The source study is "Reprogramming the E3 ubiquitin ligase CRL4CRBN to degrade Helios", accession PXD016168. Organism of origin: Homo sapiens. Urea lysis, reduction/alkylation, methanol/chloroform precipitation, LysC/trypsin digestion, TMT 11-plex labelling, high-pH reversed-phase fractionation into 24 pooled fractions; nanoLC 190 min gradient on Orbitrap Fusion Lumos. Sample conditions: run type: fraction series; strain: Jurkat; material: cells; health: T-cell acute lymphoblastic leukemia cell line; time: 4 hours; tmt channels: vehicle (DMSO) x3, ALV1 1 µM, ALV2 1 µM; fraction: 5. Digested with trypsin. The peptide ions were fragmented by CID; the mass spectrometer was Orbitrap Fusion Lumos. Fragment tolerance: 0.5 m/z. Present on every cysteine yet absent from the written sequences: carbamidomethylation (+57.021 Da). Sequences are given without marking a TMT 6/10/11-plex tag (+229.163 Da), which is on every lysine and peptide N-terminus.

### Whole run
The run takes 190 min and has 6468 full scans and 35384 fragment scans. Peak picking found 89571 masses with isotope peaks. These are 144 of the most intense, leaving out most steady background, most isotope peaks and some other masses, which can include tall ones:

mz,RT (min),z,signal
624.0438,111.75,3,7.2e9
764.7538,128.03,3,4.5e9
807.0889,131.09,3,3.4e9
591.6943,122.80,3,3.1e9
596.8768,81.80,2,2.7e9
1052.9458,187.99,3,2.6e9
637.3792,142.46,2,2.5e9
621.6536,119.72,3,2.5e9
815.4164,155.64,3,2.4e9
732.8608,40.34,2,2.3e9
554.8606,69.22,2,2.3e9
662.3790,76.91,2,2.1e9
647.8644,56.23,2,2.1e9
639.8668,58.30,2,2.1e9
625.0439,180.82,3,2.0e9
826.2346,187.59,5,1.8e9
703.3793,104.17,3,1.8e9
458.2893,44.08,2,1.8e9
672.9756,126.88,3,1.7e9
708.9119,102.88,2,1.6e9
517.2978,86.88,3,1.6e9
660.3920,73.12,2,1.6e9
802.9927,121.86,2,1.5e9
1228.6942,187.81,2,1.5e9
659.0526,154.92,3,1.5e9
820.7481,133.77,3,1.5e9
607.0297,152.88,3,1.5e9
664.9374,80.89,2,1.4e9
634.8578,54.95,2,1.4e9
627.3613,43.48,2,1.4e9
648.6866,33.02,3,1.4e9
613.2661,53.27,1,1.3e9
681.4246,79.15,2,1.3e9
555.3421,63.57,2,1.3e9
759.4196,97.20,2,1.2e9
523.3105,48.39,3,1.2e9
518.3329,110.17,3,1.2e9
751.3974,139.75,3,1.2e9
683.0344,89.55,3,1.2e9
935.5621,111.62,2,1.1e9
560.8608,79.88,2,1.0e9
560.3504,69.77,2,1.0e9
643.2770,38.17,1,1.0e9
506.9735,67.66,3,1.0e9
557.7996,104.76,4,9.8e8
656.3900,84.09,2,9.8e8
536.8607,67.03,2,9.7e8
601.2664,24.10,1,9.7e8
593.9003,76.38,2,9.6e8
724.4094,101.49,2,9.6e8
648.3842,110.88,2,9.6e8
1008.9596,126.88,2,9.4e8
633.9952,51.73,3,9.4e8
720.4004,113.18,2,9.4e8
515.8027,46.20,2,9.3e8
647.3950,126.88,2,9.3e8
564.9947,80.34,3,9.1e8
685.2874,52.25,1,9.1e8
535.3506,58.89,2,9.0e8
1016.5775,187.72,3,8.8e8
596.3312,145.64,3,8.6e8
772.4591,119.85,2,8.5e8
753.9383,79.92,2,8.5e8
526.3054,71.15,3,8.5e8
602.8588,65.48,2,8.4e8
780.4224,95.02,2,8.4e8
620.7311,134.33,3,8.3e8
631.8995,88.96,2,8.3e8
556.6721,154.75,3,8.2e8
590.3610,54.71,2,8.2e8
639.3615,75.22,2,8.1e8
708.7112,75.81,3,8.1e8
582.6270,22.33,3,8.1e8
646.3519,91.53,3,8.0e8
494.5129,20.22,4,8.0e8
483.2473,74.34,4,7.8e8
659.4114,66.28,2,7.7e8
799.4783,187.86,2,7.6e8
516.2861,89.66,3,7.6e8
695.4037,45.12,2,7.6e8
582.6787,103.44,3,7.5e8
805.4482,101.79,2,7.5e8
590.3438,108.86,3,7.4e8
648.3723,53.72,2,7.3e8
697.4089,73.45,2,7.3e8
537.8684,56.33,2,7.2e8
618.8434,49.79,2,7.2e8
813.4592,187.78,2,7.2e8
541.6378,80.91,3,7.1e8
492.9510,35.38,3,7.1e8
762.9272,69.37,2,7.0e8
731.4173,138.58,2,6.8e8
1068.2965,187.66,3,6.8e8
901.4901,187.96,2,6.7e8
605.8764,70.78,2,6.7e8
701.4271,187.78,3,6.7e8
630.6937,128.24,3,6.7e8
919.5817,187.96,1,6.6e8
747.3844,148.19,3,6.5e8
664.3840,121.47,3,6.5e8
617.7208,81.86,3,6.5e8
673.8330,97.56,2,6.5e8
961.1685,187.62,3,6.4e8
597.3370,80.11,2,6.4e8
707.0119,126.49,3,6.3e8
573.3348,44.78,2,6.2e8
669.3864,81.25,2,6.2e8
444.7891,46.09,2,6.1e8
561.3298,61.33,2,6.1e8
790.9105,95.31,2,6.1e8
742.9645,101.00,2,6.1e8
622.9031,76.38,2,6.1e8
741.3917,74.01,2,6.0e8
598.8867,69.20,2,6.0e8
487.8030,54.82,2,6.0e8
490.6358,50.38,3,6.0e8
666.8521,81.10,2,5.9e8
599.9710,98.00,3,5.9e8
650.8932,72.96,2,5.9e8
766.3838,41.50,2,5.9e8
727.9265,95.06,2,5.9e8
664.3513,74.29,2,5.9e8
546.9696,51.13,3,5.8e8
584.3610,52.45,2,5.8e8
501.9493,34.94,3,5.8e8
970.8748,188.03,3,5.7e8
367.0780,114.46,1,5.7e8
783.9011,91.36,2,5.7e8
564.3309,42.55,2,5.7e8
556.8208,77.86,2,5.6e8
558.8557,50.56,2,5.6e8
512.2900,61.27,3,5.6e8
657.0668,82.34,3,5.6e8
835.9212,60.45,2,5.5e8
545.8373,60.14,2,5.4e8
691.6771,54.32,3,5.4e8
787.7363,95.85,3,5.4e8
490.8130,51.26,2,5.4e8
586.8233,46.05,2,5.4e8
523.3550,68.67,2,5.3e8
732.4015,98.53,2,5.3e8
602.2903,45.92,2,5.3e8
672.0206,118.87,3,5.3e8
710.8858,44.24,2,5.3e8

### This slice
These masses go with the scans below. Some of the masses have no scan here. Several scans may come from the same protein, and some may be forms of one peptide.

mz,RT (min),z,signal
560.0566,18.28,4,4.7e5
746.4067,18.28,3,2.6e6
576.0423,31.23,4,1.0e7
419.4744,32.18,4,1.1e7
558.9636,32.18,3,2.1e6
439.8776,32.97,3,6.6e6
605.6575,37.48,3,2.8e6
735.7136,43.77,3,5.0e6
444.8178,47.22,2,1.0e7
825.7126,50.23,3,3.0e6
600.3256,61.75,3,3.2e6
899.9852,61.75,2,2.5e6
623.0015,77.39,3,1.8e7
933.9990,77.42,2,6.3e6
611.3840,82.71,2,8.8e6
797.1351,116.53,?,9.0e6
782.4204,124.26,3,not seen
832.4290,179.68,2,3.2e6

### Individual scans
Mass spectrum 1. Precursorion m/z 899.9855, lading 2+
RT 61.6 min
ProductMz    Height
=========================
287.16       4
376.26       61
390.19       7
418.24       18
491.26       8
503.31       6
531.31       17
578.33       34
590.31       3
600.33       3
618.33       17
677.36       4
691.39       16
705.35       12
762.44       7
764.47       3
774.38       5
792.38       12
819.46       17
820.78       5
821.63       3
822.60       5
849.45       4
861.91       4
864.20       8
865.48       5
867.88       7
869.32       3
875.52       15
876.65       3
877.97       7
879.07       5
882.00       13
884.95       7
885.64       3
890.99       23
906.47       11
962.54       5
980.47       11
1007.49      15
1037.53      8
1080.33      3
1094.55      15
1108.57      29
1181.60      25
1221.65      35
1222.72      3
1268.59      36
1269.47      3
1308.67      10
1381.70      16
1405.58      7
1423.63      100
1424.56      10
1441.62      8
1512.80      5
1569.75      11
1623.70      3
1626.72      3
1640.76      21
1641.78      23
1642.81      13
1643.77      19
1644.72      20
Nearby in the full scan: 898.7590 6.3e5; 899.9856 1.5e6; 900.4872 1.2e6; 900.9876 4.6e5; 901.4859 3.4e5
Best hit: GMLSSSTSGAISDK [almost certain]
Source protein: Mismatch repair endonuclease PMS2 (PMS2, P54278)
Fragment matches: 376.26 [y1] | 491.26 [y2] | 578.33 [y3] | 691.39 [y4] | 762.44 [y5] | 819.46 [y6] | 906.47 [y7] | 1007.49 [y8] | 1094.55 [y9] | 1181.60 [y10] | 1268.59 [y11] | 1381.70 [y12] | 1512.80 [y13] | 287.16 [b1] | 418.24 [b2] | 531.31 [b3] | 618.33 [b4] | 705.35 [b5] | 792.38 [b6] | 980.47 [b8] | 1037.53 [b9] | 1108.57 [b10] | 1221.65 [b11] | 1308.67 [b12] | 1423.63 [b13] | 600.33 [b4-H2O] | 774.38 [b6-H2O] | 875.52 [b7-H2O] | 962.54 [b8-H2O] | 1405.58 [b13-H2O] | 390.19 [a2] | 503.31 [a3] | 590.31 [a4] | 677.36 [a5] | 764.47 [a6] | 865.48 [a7] | 890.99 [prec-H2O++] | 876.65 [b7-H2O M+1] | 1222.72 [b11 M+1] | 1269.47 [y11 M+1] | 1424.56 [b13 M+1]

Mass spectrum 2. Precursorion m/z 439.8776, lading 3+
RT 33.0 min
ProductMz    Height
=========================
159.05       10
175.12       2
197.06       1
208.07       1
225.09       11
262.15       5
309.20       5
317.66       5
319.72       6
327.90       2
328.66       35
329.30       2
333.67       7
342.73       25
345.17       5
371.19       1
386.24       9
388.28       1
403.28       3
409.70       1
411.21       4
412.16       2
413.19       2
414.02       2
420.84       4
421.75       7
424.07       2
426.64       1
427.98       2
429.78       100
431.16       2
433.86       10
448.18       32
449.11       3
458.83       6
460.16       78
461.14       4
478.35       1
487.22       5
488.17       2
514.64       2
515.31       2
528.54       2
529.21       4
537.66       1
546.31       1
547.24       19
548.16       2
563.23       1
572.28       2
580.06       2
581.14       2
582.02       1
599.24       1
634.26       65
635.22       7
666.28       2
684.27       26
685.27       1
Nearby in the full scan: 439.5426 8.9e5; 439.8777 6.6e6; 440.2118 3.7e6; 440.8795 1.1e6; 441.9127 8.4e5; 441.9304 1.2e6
Best hit: DDSHWWSR [almost certain]
Source protein: Mitochondrial inner membrane m-AAA protease component AFG3L2 (AFG3L2, Q9Y4W6)
Fragment matches: 262.15 [y2] | 448.18 [y3] | 225.09 [y3++] | 634.26 [y4] | 317.66 [y4++] | 386.24 [y5++] | 429.78 [y6++] | 487.22 [y7++] | 345.17 [b1] | 460.16 [b2] | 547.24 [b3] | 684.27 [b4] | 342.73 [b4++] | 431.16 [y3-NH3] | 433.86 [prec-H2O+++] | 159.05 [W immonium] | 449.11 [y3 M+1] | 461.14 [b2 M+1] | 548.16 [b3 M+1] | 635.22 [y4 M+1] | 685.27 [b4 M+1]

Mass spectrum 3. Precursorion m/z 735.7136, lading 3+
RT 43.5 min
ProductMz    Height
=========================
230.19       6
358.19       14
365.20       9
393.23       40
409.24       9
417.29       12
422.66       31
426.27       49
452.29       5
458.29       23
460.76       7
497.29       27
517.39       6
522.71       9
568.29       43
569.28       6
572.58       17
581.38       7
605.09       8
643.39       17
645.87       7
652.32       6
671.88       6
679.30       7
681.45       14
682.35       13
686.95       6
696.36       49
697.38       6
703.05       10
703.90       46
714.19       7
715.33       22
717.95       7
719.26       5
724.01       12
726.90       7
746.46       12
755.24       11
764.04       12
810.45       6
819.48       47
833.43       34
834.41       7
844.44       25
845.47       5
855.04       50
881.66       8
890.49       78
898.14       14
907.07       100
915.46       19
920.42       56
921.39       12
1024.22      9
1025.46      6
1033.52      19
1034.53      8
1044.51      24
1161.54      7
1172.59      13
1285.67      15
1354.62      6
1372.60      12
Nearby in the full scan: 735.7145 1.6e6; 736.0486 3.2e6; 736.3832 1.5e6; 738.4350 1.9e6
Best hit: YPPQEAEQLSHQAAPGPR [almost certain]
Source protein: ATP-dependent DNA helicase Q4 (RECQL4, O94761)
Fragment matches: 426.27 [y4] | 497.29 [y5] | 568.29 [y6] | 696.36 [y7] | 833.43 [y8] | 417.29 [y8++] | 920.42 [y9] | 460.76 [y9++] | 1033.52 [y10] | 517.39 [y10++] | 1161.54 [y11] | 581.38 [y11++] | 645.87 [y12++] | 681.45 [y13++] | 907.07 [y17++] | 605.09 [y17+++] | 393.23 [b1] | 715.33 [b4] | 358.19 [b4++] | 844.44 [b5] | 915.46 [b6] | 458.29 [b6++] | 1044.51 [b7] | 522.71 [b7++] | 1172.59 [b8] | 1285.67 [b9] | 643.39 [b9++] | 1372.60 [b10] | 686.95 [b10++] | 755.24 [b11++] | 819.48 [b12++] | 855.04 [b13++] | 890.49 [b14++] | 409.24 [y4-NH3] | 679.30 [y7-NH3] | 898.14 [y17-H2O++] | 1354.62 [b10-H2O] | 881.66 [b14-H2O++] | 365.20 [a1] | 572.58 [y16+++ or y11-H2O++] | 834.41 [y8 M+1] | 845.47 [b5 M+1] | 921.39 [y9 M+1] | 1034.53 [y10 M+1]

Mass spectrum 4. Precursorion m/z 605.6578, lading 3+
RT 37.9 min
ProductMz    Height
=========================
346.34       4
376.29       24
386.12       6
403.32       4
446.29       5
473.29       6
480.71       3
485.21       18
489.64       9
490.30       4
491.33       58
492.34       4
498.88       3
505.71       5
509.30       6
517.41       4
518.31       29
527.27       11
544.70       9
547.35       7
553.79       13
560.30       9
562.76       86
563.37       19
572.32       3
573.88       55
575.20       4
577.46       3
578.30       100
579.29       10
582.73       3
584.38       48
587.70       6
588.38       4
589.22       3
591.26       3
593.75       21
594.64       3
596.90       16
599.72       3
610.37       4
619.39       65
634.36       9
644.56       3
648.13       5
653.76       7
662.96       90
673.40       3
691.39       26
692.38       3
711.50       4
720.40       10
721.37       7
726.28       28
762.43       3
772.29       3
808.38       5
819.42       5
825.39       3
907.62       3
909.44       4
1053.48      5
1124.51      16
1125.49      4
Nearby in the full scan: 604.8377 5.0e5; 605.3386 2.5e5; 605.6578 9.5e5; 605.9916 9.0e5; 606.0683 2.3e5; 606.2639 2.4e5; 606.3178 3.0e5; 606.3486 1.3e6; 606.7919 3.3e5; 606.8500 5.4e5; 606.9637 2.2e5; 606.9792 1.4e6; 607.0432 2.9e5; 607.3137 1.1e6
Compared with scan 1, this peptide measures about 16.00 Da heavier. Recurring here: that scan's y1, y2, y3, y4, y5 and y6. Moved by the same mass: that scan's b3 to 547.35, b4 to 634.36, b6 to 808.38, b9 to 1053.48, b10 to 1124.51.
Best hit: GM[+15.9949]LSSSTSGAISDK [almost certain]
Source protein: Mismatch repair endonuclease PMS2 (PMS2, P54278)
Fragment matches: 376.29 [y1] | 491.33 [y2] | 578.30 [y3] | 691.39 [y4] | 762.43 [y5] | 819.42 [y6] | 591.26 [y10++] | 547.35 [b3] | 634.36 [b4] | 808.38 [b6] | 909.44 [b7] | 498.88 [b8++] | 1053.48 [b9] | 527.27 [b9++] | 1124.51 [b10] | 562.76 [b10++] | 619.39 [b11++] | 662.96 [b12++] | 720.40 [b13++] | 473.29 [y2-H2O] | 560.30 [y3-H2O] | 673.40 [y4-H2O] | 489.64 [b8-H2O++] | 518.31 [b9-H2O++] | 553.79 [b10-H2O++] | 492.34 [y2 M+1] | 579.29 [y3 M+1] | 692.38 [y4 M+1] | 1125.49 [b10 M+1]

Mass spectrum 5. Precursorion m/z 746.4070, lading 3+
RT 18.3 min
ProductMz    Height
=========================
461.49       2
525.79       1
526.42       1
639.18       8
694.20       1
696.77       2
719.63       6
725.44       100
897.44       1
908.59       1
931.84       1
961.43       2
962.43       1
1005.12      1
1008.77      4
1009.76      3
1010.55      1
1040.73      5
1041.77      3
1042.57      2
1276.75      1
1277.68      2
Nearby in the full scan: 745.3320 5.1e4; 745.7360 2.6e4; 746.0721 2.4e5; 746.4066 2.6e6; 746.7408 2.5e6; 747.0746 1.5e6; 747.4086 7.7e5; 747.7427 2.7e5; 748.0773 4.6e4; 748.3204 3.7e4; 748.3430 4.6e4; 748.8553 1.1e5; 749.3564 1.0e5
Best hit: EM[+15.9949]ANAAQPEESTKK [highly likely]
Source protein: Zinc finger CCCH domain-containing protein 8 (ZC3H8, Q8N5P1)
Fragment matches: 461.49 [y4++] | 1276.75 [y7] | 639.18 [y7++] | 961.43 [b7] | 962.43 [b7 M+1]

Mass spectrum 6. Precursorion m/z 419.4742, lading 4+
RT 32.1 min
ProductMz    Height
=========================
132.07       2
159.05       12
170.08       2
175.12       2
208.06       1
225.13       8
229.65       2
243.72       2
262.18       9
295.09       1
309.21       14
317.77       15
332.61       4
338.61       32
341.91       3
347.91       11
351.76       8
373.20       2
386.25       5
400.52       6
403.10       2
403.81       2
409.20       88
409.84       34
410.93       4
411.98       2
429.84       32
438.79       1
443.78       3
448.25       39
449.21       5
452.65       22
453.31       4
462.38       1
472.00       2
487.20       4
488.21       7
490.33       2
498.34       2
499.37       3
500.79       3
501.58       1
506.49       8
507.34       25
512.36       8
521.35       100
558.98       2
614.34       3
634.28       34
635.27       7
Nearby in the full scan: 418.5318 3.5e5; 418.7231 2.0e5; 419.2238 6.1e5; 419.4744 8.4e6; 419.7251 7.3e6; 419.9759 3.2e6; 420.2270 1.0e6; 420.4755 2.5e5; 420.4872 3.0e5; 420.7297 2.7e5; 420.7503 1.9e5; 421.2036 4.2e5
Compared with scan 2, the neutral mass is about 357.26 Da heavier. Shared peaks include scan 2's y2, y3, y4, y4++, y5++, y6++ and y7++. Moved by the same mass, divided by the ion's charge: that scan's b4++ to 521.35 (b5++ here).
Best hit: KDDSHWWSR [almost certain]
Source protein: Mitochondrial inner membrane m-AAA protease component AFG3L2 (AFG3L2, Q9Y4W6)
Fragment matches: 262.18 [y2] | 448.25 [y3] | 634.28 [y4] | 317.77 [y4++] | 386.25 [y5++] | 429.84 [y6++] | 487.20 [y7++] | 351.76 [b2++] | 409.20 [b3++] | 452.65 [b4++] | 521.35 [b5++] | 347.91 [b5+++] | 614.34 [b6++] | 443.78 [b4-H2O++] | 159.05 [W immonium] | 449.21 [y3 M+1] | 635.27 [y4 M+1]

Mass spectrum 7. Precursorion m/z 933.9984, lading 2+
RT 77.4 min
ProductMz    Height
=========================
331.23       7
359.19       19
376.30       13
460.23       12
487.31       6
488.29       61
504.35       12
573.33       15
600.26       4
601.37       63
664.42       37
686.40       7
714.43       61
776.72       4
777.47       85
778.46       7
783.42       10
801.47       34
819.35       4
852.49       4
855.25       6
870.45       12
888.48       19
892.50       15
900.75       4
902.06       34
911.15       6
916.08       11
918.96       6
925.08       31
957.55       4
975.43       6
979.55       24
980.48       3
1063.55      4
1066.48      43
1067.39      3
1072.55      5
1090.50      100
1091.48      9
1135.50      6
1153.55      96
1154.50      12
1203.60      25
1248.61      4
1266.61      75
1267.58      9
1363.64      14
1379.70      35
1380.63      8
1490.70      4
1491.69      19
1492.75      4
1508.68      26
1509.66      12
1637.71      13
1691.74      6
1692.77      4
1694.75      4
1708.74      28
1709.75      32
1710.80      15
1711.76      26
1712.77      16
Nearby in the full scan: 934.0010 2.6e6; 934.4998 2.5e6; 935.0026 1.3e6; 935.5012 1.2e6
Best hit: EEILSSSDICQK [almost certain]
Source protein: Mismatch repair endonuclease PMS2 (PMS2, P54278)
Fragment matches: 376.30 [y1] | 504.35 [y2] | 664.42 [y3] | 777.47 [y4] | 892.50 [y5] | 979.55 [y6] | 1066.48 [y7] | 1153.55 [y8] | 1266.61 [y9] | 1379.70 [y10] | 1508.68 [y11] | 359.19 [b1] | 488.29 [b2] | 601.37 [b3] | 714.43 [b4] | 801.47 [b5] | 888.48 [b6] | 975.43 [b7] | 1090.50 [b8] | 1203.60 [b9] | 1363.64 [b10] | 1491.69 [b11] | 487.31 [y2-NH3] | 1135.50 [y8-H2O] | 1248.61 [y9-H2O] | 1490.70 [y11-H2O] | 783.42 [b5-H2O] | 870.45 [b6-H2O] | 957.55 [b7-H2O] | 1072.55 [b8-H2O] | 331.23 [a1] | 460.23 [a2] | 573.33 [a3] | 686.40 [a4] | 925.08 [prec-H2O++] | 778.46 [y4 M+1] | 980.48 [y6 M+1] | 1067.39 [y7 M+1] | 1091.48 [b8 M+1] | 1154.50 [y8 M+1] | 1267.58 [y9 M+1] | 1380.63 [y10 M+1] | 1492.75 [b11 M+1] | 1509.66 [y11 M+1]

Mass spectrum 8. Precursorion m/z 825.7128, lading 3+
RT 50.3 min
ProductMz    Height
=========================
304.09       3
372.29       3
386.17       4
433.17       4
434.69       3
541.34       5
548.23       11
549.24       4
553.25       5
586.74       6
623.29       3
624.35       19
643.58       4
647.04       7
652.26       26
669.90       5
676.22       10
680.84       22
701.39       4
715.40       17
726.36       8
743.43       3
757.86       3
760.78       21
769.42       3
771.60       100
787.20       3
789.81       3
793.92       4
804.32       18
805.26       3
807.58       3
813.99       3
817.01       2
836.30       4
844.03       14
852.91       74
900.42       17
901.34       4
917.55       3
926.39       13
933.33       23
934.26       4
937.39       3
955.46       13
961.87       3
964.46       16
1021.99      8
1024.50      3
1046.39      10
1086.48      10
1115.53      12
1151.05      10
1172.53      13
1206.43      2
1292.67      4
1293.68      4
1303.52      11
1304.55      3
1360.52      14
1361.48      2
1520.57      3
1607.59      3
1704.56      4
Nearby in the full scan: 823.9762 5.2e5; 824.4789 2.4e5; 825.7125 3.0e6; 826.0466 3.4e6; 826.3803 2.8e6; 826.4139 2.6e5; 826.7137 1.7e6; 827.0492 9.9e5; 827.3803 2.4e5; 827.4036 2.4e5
Best hit: HSVAFPSCGPCLEQQDEER [almost certain]
Source protein: ATP-dependent DNA helicase Q4 (RECQL4, O94761)
Fragment matches: 304.09 [y2] | 433.17 [y3] | 548.23 [y4] | 676.22 [y5] | 804.32 [y6] | 933.33 [y7] | 1046.39 [y8] | 1206.43 [y9] | 1303.52 [y10] | 652.26 [y10++] | 1360.52 [y11] | 680.84 [y11++] | 1520.57 [y12] | 760.78 [y12++] | 1607.59 [y13] | 1704.56 [y14] | 852.91 [y14++] | 926.39 [y15++] | 961.87 [y16++] | 553.25 [b3] | 624.35 [b4] | 386.17 [b5++] | 434.69 [b6++] | 955.46 [b7] | 1115.53 [b8] | 1172.53 [b9] | 586.74 [b9++] | 715.40 [b11++] | 771.60 [b12++] | 836.30 [b13++] | 900.42 [b14++] | 964.46 [b15++] | 1021.99 [b16++] | 1086.48 [b17++] | 1151.05 [b18++] | 787.20 [y6-NH3] | 844.03 [y14-H2O++] | 937.39 [b7-H2O] | 743.43 [a5] | 549.24 [y4 M+1] | 805.26 [y6 M+1] | 934.26 [y7 M+1] | 1304.55 [y10 M+1] | 1361.48 [y11 M+1]

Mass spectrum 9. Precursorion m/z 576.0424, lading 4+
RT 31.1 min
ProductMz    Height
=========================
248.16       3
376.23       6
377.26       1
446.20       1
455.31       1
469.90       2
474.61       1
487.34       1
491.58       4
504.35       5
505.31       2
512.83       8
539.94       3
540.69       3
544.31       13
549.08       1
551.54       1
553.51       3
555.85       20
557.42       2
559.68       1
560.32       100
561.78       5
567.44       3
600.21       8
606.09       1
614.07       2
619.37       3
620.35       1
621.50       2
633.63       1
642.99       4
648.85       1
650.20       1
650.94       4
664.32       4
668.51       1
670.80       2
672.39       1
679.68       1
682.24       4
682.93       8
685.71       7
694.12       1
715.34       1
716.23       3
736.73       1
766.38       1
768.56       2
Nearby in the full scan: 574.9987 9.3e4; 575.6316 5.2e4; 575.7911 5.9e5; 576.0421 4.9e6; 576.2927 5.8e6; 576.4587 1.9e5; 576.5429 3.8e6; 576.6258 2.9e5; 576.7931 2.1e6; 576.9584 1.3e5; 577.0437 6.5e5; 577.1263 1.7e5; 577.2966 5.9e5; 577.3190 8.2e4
Best hit: unknown

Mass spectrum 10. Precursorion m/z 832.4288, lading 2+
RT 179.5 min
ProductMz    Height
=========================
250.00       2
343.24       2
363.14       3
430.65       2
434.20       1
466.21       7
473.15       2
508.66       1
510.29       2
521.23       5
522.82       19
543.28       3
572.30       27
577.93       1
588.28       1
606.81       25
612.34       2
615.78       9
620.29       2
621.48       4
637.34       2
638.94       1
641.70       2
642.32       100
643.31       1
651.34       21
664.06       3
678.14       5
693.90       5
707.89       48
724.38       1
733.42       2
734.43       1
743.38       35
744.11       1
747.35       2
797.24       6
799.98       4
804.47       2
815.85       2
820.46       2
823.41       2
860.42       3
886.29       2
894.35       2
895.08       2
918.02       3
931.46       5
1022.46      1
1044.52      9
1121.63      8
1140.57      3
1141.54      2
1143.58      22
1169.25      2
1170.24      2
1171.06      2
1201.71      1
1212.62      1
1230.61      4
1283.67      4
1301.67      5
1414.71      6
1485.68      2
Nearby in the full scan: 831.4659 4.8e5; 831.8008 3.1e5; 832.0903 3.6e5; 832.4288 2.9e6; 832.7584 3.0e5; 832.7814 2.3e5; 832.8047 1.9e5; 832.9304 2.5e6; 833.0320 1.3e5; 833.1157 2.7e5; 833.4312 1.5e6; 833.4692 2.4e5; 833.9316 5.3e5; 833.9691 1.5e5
Best hit: HCGYLALVSALAC [almost certain]
Source protein: ATP-dependent 6-phosphofructokinase, platelet type (PFKP, Q01813)
Fragment matches: 363.14 [y3] | 434.20 [y4] | 521.23 [y5] | 620.29 [y6] | 860.42 [b5] | 931.46 [b6] | 466.21 [b6++] | 1044.52 [b7] | 522.82 [b7++] | 1143.58 [b8] | 572.30 [b8++] | 1230.61 [b9] | 615.78 [b9++] | 1301.67 [b10] | 651.34 [b10++] | 1414.71 [b11] | 707.89 [b11++] | 743.38 [b12++] | 1212.62 [b9-H2O] | 606.81 [b9-H2O++] | 1283.67 [b10-H2O] | 642.32 [b10-H2O++]

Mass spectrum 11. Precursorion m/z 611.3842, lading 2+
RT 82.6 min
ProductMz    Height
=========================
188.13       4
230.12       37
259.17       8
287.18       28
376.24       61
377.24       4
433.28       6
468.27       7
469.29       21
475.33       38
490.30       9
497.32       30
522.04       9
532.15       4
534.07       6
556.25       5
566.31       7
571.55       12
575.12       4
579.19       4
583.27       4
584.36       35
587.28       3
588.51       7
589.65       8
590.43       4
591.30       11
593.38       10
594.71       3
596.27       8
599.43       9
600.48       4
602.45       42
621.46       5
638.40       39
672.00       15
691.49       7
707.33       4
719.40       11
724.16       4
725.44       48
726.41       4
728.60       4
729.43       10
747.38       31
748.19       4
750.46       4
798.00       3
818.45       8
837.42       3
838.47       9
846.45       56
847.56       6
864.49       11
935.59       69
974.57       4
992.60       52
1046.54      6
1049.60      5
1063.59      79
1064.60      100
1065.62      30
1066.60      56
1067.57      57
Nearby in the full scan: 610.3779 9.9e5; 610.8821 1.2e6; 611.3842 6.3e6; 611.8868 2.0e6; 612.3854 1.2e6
Best hit: GPLSYVK [almost certain]
Source protein: Lathosterol oxidase (SC5D, O75845)
Fragment matches: 376.24 [y1] | 475.33 [y2] | 638.40 [y3] | 725.44 [y4] | 838.47 [y5] | 935.59 [y6] | 468.27 [y6++] | 287.18 [b1] | 497.32 [b3] | 584.36 [b4] | 747.38 [b5] | 846.45 [b6] | 621.46 [y3-NH3] | 707.33 [y4-H2O] | 566.31 [b4-H2O] | 729.43 [b5-H2O] | 259.17 [a1] | 469.29 [a3] | 719.40 [a5] | 818.45 [a6] | 602.45 [prec-H2O++] | 377.24 [y1 M+1] | 726.41 [y4 M+1] | 748.19 [b5 M+1] | 847.56 [b6 M+1]

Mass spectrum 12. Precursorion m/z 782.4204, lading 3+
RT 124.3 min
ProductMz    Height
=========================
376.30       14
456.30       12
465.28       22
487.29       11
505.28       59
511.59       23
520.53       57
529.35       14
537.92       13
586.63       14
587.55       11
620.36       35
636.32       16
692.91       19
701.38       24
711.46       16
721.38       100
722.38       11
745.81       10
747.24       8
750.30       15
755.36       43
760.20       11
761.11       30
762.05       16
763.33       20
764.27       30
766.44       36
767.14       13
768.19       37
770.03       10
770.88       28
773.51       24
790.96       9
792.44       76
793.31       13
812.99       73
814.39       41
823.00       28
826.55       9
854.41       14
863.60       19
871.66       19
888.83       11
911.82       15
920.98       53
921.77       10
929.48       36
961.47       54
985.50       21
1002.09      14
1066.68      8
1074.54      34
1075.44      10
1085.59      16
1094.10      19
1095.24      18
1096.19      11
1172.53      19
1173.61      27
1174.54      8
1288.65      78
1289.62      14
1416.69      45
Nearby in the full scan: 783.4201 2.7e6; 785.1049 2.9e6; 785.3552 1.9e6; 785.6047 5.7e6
Best hit: LNEDIFIVDQHATDEK [almost certain]
Source protein: Mismatch repair endonuclease PMS2 (PMS2, P54278)
Fragment matches: 376.30 [y1] | 505.28 [y2] | 620.36 [y3] | 721.38 [y4] | 792.44 [y5] | 929.48 [y6] | 465.28 [y6++] | 529.35 [y7++] | 1172.53 [y8] | 692.91 [y10++] | 766.44 [y11++] | 823.00 [y12++] | 1002.09 [y15++] | 701.38 [b4] | 814.39 [b5] | 961.47 [b6] | 1074.54 [b7] | 1173.61 [b8] | 1288.65 [b9] | 1416.69 [b10] | 812.99 [b12++] | 863.60 [b13++] | 920.98 [b14++] | 985.50 [b15++] | 487.29 [y2-H2O] | 854.41 [b13-H2O++] | 722.38 [y4 M+1] | 793.31 [y5 M+1] | 1075.44 [b7 M+1] | 1174.54 [b8 M+1] | 1289.62 [b9 M+1]

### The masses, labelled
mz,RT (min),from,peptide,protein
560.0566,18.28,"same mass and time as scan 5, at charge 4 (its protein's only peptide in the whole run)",EM[+15.9949]ANAAQPEESTKK,ZC3H8 (rests on one peptide)
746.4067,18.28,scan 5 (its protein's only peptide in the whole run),EM[+15.9949]ANAAQPEESTKK,ZC3H8 (rests on one peptide)
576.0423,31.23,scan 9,unlabelled,-
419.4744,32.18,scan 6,KDDSHWWSR,AFG3L2
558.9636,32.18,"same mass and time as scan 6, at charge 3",KDDSHWWSR,AFG3L2
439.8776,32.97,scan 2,DDSHWWSR,AFG3L2
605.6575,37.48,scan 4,GM[+15.9949]LSSSTSGAISDK,PMS2
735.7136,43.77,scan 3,YPPQEAEQLSHQAAPGPR,RECQL4
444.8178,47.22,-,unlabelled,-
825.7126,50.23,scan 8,HSVAFPSCGPCLEQQDEER,RECQL4
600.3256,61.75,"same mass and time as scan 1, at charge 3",GMLSSSTSGAISDK,PMS2
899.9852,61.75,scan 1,GMLSSSTSGAISDK,PMS2
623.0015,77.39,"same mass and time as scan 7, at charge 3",EEILSSSDICQK,PMS2
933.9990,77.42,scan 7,EEILSSSDICQK,PMS2
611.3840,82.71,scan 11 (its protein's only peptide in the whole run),GPLSYVK,SC5D (rests on one peptide)
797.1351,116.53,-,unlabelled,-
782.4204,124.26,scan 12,LNEDIFIVDQHATDEK,PMS2
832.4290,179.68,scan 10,HCGYLALVSALAC,PFKP

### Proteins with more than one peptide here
- Scans 1, 4, 7 and 12: 3 peptides of Mismatch repair endonuclease PMS2 (PMS2, P54278). These scans cover residues 452-465, 582-593 and 691-706 of its 862 residues.
- Scans 2 and 6: 2 peptides of Mitochondrial inner membrane m-AAA protease component AFG3L2 (AFG3L2, Q9Y4W6). These scans cover residues 122-130 of its 797 residues.
- Scans 3 and 8: 2 peptides of ATP-dependent DNA helicase Q4 (RECQL4, O94761). These scans cover residues 877-894 and 1078-1096 of its 1208 residues.